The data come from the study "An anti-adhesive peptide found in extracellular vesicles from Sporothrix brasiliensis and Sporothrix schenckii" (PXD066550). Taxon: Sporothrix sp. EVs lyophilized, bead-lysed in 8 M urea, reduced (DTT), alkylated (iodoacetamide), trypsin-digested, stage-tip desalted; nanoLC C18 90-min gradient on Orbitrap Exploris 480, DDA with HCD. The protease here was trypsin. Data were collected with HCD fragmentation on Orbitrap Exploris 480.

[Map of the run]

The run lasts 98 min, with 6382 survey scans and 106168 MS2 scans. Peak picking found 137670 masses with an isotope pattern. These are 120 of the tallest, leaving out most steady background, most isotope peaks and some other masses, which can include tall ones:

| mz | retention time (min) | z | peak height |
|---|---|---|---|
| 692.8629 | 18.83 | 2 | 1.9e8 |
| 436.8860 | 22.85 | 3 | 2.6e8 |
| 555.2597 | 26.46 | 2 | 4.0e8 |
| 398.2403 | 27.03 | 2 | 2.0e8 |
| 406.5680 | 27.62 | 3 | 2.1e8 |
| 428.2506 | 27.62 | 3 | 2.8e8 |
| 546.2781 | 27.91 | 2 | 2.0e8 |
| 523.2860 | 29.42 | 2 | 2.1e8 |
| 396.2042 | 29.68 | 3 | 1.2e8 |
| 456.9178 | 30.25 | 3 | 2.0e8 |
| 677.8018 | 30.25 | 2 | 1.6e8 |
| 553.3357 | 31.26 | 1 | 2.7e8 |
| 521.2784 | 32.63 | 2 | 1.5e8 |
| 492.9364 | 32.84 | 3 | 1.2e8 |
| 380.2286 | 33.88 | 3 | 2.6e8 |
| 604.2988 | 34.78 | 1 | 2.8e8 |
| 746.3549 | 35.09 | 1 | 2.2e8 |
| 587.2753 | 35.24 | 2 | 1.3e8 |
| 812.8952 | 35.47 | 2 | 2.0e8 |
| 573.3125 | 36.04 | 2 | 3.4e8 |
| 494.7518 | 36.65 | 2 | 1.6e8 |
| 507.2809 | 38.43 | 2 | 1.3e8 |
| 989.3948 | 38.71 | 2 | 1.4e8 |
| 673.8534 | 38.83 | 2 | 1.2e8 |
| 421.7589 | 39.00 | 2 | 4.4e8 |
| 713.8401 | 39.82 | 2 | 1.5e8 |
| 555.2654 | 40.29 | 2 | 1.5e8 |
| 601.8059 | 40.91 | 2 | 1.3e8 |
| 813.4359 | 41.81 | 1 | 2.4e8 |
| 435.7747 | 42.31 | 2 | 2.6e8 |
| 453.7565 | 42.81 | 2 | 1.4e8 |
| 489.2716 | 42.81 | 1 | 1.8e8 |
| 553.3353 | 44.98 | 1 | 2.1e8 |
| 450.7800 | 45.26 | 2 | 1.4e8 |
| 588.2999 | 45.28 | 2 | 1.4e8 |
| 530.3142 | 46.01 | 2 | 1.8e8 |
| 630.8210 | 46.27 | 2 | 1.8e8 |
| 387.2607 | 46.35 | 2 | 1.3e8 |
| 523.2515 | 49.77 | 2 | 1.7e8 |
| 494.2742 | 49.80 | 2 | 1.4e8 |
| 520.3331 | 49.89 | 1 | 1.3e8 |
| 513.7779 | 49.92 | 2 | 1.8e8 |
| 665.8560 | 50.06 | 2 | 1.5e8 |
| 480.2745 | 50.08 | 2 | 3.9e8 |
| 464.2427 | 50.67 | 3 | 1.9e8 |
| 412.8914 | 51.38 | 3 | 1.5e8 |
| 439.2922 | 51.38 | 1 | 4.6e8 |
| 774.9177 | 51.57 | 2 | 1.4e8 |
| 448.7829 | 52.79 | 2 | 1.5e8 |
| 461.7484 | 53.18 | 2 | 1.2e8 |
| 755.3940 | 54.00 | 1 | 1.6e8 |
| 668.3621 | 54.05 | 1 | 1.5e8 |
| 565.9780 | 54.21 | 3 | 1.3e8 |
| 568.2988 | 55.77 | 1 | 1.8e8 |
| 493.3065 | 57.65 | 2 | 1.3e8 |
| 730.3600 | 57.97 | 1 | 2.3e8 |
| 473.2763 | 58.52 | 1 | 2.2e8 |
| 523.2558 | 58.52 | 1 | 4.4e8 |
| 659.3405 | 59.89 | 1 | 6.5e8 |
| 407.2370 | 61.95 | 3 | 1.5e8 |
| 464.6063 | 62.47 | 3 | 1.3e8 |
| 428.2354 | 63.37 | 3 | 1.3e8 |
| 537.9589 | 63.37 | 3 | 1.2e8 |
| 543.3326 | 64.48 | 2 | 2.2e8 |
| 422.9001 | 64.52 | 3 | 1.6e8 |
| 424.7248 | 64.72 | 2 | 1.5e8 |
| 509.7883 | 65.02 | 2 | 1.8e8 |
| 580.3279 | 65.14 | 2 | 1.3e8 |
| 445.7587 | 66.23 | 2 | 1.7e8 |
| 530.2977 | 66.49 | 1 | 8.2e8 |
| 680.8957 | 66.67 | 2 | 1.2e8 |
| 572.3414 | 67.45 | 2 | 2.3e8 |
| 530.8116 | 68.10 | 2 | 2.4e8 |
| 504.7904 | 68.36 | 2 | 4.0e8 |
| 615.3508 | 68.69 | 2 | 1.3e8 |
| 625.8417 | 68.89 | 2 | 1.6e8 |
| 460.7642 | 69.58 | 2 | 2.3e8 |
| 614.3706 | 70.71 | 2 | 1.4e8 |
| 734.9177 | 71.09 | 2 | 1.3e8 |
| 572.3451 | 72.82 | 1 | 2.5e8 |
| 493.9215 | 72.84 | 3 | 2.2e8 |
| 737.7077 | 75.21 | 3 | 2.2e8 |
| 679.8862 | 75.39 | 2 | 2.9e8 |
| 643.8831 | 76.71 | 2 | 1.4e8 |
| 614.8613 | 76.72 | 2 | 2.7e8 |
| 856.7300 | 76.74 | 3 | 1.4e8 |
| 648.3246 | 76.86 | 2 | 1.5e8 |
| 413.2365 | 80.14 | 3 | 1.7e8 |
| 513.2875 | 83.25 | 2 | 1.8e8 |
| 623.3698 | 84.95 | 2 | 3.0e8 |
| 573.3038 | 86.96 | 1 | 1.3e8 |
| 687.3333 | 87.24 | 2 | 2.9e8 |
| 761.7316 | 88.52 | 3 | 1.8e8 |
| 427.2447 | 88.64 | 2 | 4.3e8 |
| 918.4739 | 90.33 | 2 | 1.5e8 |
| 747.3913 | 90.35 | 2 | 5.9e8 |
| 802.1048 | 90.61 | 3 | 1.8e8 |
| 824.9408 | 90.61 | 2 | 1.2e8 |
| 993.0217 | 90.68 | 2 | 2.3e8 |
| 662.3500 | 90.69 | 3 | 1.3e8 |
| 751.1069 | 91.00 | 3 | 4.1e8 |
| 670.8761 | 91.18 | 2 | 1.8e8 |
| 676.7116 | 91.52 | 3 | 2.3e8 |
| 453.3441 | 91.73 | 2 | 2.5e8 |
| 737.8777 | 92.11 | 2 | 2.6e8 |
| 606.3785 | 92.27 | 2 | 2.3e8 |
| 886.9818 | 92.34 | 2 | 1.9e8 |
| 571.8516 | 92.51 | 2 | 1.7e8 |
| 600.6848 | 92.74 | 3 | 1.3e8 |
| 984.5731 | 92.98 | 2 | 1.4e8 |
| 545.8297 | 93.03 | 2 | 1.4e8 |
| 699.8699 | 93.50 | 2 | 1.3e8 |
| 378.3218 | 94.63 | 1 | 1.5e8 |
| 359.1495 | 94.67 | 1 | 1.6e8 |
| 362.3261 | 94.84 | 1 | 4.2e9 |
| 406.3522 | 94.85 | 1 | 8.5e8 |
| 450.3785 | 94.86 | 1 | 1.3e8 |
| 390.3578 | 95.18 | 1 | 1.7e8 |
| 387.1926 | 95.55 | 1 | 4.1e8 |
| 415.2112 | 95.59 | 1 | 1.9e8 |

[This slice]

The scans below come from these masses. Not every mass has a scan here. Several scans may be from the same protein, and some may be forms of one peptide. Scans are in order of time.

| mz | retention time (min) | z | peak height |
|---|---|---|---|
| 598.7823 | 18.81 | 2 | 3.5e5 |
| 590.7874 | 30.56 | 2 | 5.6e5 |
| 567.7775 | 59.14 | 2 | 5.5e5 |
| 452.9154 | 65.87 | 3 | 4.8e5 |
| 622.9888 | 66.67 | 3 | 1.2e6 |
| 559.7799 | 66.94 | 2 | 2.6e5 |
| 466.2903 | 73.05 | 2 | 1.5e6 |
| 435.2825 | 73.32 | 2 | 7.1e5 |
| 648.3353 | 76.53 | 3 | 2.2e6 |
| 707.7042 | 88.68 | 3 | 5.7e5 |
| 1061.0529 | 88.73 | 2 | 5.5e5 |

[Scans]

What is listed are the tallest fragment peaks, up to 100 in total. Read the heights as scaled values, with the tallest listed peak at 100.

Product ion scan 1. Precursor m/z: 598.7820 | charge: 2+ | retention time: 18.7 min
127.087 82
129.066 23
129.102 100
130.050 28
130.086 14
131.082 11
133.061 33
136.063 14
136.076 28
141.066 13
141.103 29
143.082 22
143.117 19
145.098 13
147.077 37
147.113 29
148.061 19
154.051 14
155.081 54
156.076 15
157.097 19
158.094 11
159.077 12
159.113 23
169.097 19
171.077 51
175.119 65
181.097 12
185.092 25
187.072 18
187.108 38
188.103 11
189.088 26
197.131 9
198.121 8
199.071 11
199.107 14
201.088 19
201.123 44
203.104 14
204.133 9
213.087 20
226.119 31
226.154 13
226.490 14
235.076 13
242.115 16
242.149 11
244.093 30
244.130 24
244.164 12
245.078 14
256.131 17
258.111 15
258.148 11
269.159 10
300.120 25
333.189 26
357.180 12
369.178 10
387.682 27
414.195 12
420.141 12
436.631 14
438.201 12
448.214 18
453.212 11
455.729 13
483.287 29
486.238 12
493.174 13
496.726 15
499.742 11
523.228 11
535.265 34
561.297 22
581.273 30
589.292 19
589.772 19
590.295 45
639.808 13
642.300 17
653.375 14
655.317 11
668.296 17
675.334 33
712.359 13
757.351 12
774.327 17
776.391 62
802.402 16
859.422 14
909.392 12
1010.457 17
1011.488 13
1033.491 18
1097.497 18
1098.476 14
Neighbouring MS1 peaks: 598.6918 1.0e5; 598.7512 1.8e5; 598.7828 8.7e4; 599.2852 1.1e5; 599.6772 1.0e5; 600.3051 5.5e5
Labelled peaks:
y1 +R: 175.119
y3 +SA: 333.189
y4 +D: 448.214
y5 +I: 561.297
y6 +N: 675.334
y7 +T: 776.391
y9 +SM(+15.99): 1010.457
y10 +S: 1097.497
b2 +VS: 187.108
y1-NH3: 158.094
y8-CH4SO: 859.422
y8-H2O++: 453.212
y9-H2O++: 496.726
y10-CH4SO: 1033.491
b2-H2O: 169.097
b3-H2O: 256.131
b4-CH4SO: 357.180
a2: 159.113
parent-H2O++: 589.772
Putative IDs:
1. VSSM(+15.99)TNIDSAR - secure
From: 26S proteasome regulatory subunit RPN1 (RPN1, A0ABP0DZN2, Sporothrix epigloea)

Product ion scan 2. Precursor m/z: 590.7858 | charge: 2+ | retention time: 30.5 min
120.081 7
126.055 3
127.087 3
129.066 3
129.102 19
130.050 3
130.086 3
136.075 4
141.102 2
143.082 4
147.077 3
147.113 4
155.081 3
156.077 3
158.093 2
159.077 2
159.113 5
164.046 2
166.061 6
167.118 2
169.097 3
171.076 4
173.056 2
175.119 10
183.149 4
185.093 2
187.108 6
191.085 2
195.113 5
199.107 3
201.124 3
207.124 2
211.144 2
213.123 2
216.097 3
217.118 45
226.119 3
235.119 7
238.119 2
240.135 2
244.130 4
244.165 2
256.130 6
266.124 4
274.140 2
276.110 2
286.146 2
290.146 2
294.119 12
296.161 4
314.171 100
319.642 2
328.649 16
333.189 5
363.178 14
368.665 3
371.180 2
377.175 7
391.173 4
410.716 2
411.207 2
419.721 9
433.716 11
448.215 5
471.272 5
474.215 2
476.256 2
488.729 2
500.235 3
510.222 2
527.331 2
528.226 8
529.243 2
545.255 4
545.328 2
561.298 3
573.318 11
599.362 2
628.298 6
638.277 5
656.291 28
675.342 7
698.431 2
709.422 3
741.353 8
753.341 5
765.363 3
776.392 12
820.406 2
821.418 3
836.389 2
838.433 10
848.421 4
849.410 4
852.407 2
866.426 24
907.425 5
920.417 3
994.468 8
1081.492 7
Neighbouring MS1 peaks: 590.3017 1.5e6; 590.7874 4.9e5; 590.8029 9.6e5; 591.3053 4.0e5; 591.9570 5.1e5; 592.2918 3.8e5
Against scan 1, the neutral mass is about 15.99 Da lighter. Recurring here: scan 1's b2, y1, y3, y4, y5, y6 and y7. Moved by the same mass: that scan's y9 to 994.468, y10 to 1081.492.
Labelled peaks:
y1 +R: 175.119
y3 +SA: 333.189
y4 +D: 448.215
y5 +I: 561.298
y6 +N: 675.342
y7 +T: 776.392
y8 +M: 907.425
y9 +S: 994.468
y10 +S: 1081.492
b2 +VS: 187.108
b3 +S: 274.140
y1-NH3: 158.093
y9-H2O++: 488.729
b2-H2O: 169.097
b3-H2O: 256.130
a2: 159.113
Putative IDs:
1. VSSMTNIDSAR - probable
From: 26S proteasome regulatory subunit RPN1 (RPN1, A0ABP0DZN2, Sporothrix epigloea)

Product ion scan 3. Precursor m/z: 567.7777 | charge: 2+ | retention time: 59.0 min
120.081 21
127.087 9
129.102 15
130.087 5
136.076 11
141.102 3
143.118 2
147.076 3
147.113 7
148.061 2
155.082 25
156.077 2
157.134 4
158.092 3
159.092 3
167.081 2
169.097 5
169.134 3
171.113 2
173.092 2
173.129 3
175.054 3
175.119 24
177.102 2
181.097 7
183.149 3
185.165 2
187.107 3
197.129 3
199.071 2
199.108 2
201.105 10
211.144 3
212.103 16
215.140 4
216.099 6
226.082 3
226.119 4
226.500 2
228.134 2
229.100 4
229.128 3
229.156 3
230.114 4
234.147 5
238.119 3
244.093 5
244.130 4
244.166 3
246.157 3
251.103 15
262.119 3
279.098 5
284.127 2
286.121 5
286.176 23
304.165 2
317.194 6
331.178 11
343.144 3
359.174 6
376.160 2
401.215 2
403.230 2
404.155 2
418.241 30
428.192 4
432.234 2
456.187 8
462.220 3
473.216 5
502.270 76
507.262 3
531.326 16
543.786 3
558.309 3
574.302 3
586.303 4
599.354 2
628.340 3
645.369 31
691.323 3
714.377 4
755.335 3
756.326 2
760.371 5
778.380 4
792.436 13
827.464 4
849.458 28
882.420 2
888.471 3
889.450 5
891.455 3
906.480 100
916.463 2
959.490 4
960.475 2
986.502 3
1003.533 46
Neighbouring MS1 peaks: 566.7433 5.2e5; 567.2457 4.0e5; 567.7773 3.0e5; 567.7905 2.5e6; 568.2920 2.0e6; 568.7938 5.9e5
Labelled peaks:
y1 +R: 175.119
y2 +E: 304.165
y3 +V: 403.230
y6 +DM(+15.99)L: 778.380
y7 +L: 891.455
b2 +NE: 244.093
y1-NH3: 158.092
y5-CH4SO: 599.354
y6-CH4SO: 714.377
y6-H2O: 760.371
y7-CH4SO: 827.464
b2-H2O: 226.082
a2: 216.099
Putative IDs:
1. NELDM(+15.99)LVER - probable
From: 26S proteasome regulatory subunit RPN1 (RPN1, A0ABP0DZN2, Sporothrix epigloea)
Looks chimeric with: MPGGFNITAAR (2+), giving b2 229.100, y2 246.157, b3 286.121, y3 317.194, b4 343.144, y4 418.241, y5 531.326, y6 645.369, y7 792.436, y8 849.458, y9 906.480, y10 1003.533

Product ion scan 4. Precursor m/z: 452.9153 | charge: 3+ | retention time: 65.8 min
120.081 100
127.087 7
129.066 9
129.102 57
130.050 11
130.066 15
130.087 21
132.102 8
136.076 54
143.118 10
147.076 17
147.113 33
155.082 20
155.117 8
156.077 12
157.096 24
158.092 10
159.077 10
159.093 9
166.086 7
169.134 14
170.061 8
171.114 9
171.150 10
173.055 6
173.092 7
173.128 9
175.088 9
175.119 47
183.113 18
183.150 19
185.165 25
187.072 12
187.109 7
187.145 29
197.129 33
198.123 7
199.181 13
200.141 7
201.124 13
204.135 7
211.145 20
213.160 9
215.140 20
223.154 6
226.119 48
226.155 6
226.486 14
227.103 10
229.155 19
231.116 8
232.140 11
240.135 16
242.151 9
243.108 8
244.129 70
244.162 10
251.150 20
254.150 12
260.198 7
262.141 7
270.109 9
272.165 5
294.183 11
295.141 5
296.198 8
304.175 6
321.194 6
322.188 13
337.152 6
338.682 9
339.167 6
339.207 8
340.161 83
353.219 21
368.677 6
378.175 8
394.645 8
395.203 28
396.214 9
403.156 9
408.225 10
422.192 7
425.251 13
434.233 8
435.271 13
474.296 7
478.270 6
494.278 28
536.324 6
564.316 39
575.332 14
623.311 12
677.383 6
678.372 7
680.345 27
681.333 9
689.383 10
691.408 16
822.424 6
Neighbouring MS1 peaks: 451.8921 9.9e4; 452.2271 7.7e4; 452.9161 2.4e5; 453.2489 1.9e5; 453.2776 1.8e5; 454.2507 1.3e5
Labelled peaks:
y1 +R: 175.119
y2 +G: 232.140
y3 +Y: 395.203
y4 +V: 494.278
y5 +E: 623.311
y6 +G: 680.345
b2 +HL: 251.150
b3 +A: 322.188
b4 +L: 435.271
b5 +E: 564.316
b6++ +I: 339.207
y1-NH3: 158.092
y3-NH3: 378.175
b3-H2O: 304.175
a2: 223.154
imm. Y: 136.076
Putative IDs:
1. HLALEIGEVYGR - secure
From: 26S proteasome regulatory subunit RPN1 (RPN1, A0ABP0DZN2, Sporothrix epigloea)

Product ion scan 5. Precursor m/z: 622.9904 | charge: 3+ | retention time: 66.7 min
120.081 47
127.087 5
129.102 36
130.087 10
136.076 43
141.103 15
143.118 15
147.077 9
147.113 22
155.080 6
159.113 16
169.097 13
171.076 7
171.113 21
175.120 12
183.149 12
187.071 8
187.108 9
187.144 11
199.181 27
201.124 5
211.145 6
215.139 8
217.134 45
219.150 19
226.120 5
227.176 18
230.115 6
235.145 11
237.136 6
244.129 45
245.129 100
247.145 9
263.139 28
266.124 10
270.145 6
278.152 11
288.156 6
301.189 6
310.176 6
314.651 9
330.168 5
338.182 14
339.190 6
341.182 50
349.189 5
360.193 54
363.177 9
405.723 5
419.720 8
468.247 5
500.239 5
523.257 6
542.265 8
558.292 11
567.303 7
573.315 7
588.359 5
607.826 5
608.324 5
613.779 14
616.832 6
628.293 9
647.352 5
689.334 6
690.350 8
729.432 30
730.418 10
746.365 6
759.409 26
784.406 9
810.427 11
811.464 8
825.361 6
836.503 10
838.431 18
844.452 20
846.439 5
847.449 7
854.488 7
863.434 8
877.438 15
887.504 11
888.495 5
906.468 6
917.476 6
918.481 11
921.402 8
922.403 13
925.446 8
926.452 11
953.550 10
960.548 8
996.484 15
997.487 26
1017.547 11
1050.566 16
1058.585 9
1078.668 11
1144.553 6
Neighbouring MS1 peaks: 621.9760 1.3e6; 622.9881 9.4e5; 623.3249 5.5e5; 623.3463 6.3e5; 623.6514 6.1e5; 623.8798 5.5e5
Labelled peaks:
y1 +K: 147.113
y2 +M: 278.152
y3 +A: 349.189
y7: 759.409
y8 +K: 887.504
y9 +Y: 1050.566
y14++: 784.406
y16++ +GE: 877.438
b2 +LG: 171.113
y1-H2O: 129.102
y1-NH3: 130.087
a2: 143.118
imm. Y: 136.076
Putative IDs:
1. LGESDTTLYKPALEAMK - secure
From: a variant or close relative of 26S proteasome regulatory subunit RPN1 (RPN1, A0ABP0DZN2, Sporothrix epigloea)

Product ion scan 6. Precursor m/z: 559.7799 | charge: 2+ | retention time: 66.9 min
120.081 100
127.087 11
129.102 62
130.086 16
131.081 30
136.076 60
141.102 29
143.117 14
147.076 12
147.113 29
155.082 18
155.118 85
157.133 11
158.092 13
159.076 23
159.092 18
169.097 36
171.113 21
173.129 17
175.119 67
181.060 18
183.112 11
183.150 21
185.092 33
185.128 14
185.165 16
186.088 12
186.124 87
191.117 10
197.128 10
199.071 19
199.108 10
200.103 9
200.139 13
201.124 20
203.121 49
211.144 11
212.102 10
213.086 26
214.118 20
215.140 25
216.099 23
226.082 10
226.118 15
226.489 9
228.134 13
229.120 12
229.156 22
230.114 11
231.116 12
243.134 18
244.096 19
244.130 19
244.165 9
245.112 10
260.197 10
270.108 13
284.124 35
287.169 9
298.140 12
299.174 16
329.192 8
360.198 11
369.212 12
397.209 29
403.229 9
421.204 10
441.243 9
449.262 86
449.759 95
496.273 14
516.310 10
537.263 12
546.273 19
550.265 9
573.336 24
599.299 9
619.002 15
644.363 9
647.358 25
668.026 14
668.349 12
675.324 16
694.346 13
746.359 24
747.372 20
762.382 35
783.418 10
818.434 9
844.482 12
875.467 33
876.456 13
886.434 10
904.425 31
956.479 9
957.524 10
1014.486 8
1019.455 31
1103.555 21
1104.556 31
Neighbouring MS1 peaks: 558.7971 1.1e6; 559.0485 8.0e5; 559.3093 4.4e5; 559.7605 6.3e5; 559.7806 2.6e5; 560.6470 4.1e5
Compared with scan 3, this peptide measures about 16.00 Da lighter. Recurring here: scan 3's b2, y1 and y3. Shifted by that mass: that scan's y6 to 762.382, y7 to 875.467.
Labelled peaks:
y1 +R: 175.119
y3 +VE: 403.229
y4 +L: 516.310
y5 +M: 647.358
y6 +D: 762.382
y7 +L: 875.467
b2 +NE: 244.096
y1-NH3: 158.092
b2-H2O: 226.082
a2: 216.099
Putative IDs:
1. NELDMLVER - probable
From: 26S proteasome regulatory subunit RPN1 (RPN1, A0ABP0DZN2, Sporothrix epigloea)

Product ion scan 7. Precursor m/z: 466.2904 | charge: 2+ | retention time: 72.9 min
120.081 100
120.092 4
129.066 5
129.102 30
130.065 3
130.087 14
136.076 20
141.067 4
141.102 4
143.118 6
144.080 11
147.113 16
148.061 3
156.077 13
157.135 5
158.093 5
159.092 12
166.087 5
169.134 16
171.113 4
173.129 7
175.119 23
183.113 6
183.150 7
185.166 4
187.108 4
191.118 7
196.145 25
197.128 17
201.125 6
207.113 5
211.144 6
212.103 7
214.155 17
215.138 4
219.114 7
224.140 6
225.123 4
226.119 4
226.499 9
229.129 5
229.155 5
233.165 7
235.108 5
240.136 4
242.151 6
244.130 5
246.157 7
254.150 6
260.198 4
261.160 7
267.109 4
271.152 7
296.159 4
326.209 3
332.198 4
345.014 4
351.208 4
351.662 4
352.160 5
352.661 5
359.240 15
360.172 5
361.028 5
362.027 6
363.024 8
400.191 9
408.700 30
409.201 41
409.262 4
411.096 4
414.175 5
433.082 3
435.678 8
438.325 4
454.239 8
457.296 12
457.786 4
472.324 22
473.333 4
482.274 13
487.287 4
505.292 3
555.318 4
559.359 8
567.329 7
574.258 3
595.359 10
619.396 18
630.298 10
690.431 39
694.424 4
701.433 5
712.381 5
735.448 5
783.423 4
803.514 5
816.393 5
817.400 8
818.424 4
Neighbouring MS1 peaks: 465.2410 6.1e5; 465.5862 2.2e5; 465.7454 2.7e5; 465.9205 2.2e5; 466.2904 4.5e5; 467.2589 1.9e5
Labelled peaks:
y1 +R: 175.119
y2 +A: 246.157
y3 +I: 359.240
y4 +L: 472.324
y5 +F: 619.396
y6 +A: 690.431
y7 +L: 803.514
b2 +QL: 242.151
y1-NH3: 158.093
y2-NH3: 229.129
b2-H2O: 224.140
b2-NH3: 225.123
b3-NH3: 296.159
a2: 214.155
internal LAF: 332.198
imm. F: 120.081
Putative IDs:
1. QLAFLIAR - secure
From: 26S proteasome regulatory subunit RPN1 (RPN1, A0ABP0DZN2, Sporothrix epigloea)

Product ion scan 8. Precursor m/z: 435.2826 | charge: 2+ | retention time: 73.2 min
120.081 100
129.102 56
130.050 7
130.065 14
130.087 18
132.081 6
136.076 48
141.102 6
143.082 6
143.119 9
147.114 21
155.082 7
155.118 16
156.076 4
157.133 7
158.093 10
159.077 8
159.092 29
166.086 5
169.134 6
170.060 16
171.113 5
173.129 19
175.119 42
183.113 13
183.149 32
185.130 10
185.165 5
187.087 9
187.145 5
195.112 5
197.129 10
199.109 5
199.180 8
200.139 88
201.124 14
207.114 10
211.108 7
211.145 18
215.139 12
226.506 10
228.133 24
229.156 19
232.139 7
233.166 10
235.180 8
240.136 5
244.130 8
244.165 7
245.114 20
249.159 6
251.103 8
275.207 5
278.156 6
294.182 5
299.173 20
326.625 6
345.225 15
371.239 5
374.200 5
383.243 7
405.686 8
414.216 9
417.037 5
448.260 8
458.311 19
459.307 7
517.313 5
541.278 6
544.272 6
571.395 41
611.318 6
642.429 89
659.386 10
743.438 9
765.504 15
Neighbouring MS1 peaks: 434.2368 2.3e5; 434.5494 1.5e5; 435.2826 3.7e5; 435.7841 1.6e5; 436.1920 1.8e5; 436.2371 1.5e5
Labelled peaks:
y1 +R: 175.119
y2 +G: 232.139
y3 +L: 345.225
y4 +L: 458.311
y5 +L: 571.395
y6 +A: 642.429
b2 +NL: 228.133
b3 +A: 299.173
y1-NH3: 158.093
b2-NH3: 211.108
a2: 200.139
Putative IDs:
1. NLALLLGR - probable
From: RHO1 GDP-GTP exchange protein 2 (ROM2, A0ABP0DRZ5, Sporothrix epigloea)

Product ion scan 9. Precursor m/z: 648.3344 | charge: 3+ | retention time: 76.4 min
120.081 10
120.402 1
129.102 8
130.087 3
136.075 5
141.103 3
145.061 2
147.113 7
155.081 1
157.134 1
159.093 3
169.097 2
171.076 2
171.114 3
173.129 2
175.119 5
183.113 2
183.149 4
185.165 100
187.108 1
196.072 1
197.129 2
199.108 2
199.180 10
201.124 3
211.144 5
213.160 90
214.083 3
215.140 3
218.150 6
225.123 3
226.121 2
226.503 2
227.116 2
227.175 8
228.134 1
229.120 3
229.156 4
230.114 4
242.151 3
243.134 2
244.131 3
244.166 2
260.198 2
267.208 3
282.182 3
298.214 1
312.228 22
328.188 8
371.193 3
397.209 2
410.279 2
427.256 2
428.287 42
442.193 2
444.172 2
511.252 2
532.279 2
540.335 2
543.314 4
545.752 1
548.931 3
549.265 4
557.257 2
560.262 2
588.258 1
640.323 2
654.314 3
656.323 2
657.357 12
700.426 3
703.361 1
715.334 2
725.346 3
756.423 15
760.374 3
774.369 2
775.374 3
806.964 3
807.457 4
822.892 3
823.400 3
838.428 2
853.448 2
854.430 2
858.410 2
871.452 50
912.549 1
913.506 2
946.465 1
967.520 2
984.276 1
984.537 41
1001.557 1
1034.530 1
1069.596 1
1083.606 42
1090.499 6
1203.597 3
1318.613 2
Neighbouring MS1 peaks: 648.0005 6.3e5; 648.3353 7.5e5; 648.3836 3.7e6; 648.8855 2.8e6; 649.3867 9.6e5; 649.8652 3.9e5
Labelled peaks:
y1 +R: 175.119
y5: 703.361
y6 +G: 760.374
y7 +W: 946.465
y9 +GS: 1090.499
y9++: 545.752
y10 +I: 1203.597
y11 +D: 1318.613
y13++ +TQ: 774.369
y14++ +P: 822.892
y14+++: 548.931
y15++ +A: 858.410
b2 +LL: 227.175
b3 +A: 298.214
y4-NH3: 549.265
y12-NH3++: 715.334
a2: 199.180
imm. Y: 136.075
imm. W: 159.093
y14++ iso1: 823.400
Putative IDs:
1. LLAPTQDIGSWGHEYVR as its M+1 isotope - probable
From: 26S proteasome regulatory subunit RPN1 (RPN1, A0ABP0DZN2, Sporothrix epigloea)

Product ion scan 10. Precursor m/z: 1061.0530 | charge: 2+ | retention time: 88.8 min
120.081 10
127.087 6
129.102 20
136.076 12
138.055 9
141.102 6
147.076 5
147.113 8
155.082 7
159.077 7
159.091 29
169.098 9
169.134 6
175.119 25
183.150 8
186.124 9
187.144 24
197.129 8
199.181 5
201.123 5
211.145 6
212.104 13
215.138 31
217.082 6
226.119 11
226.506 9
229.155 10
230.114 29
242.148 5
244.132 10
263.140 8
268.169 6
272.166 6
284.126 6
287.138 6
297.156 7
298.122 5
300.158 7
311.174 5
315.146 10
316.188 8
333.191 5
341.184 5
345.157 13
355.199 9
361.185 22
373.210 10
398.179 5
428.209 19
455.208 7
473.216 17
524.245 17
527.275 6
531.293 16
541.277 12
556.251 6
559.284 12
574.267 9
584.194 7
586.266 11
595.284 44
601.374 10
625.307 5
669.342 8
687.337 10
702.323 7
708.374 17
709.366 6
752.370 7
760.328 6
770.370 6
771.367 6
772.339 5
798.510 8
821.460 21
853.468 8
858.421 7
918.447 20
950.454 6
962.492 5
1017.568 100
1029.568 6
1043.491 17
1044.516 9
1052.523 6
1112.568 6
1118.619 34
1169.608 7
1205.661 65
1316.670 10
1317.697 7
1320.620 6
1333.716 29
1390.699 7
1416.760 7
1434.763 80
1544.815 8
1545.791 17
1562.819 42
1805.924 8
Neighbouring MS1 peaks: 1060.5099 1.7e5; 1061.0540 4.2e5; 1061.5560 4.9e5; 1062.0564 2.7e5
Labelled peaks:
y1 +R: 175.119
y3 +GE: 361.185
y4 +Y: 524.245
y5 +A: 595.284
y6 +L: 708.374
y7 +L: 821.460
y9 +PV: 1017.568
y10 +T: 1118.619
y11 +S: 1205.661
y12 +Q: 1333.716
y13 +T: 1434.763
y14 +Q: 1562.819
y16 +GW: 1805.924
b2 +TI: 215.138
b3 +T: 316.188
b4 +G: 373.210
b5 +W: 559.284
b6 +Q: 687.337
y2-NH3: 287.138
y12-NH3: 1316.670
y13-H2O: 1416.760
y13-NH3++: 709.366
y14-H2O: 1544.815
y14-NH3: 1545.791
b2-H2O: 197.129
b4-H2O: 355.199
b5-H2O: 541.277
b6-H2O: 669.342
b7-H2O: 770.370
b7-NH3: 771.367
a2: 187.144
a5: 531.293
parent-NH3++: 1052.523
internal TG: 159.077
internal QT-H2O: 212.104
internal QT: 230.114
internal WQ: 315.146
internal TGW: 345.157
internal TGWQ: 473.216
imm. Y: 136.076
imm. W: 159.091
Putative IDs:
1. TITGWQTQSTPVLLAYGER - secure
From: 26S proteasome regulatory subunit RPN1 (RPN1, A0ABP0DZN2, Sporothrix epigloea)

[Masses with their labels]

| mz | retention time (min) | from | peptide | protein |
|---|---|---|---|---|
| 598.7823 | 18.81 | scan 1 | VSSM(+15.99)TNIDSAR | RPN1 |
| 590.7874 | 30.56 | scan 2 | VSSMTNIDSAR | RPN1 |
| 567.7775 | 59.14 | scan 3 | NELDM(+15.99)LVER | RPN1 |
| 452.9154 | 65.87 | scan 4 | HLALEIGEVYGR | RPN1 |
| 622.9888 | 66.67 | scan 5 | LGESDTTLYKPALEAMK | a variant or close relative of RPN1 |
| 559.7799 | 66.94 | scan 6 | NELDMLVER | RPN1 |
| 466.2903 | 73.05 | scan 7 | QLAFLIAR | RPN1 |
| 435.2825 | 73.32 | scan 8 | NLALLLGR | ROM2 |
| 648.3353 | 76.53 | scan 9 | LLAPTQDIGSWGHEYVR as its M+1 isotope | RPN1 |
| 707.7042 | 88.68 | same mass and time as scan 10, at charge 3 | TITGWQTQSTPVLLAYGER | RPN1 |
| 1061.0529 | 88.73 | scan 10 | TITGWQTQSTPVLLAYGER | RPN1 |

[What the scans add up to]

- Scans 1, 2, 3, 4, 5, 6, 7, 9 and 10: 7 peptides of 26S proteasome regulatory subunit RPN1 (RPN1, A0ABP0DZN2, Sporothrix epigloea) or of its close relatives.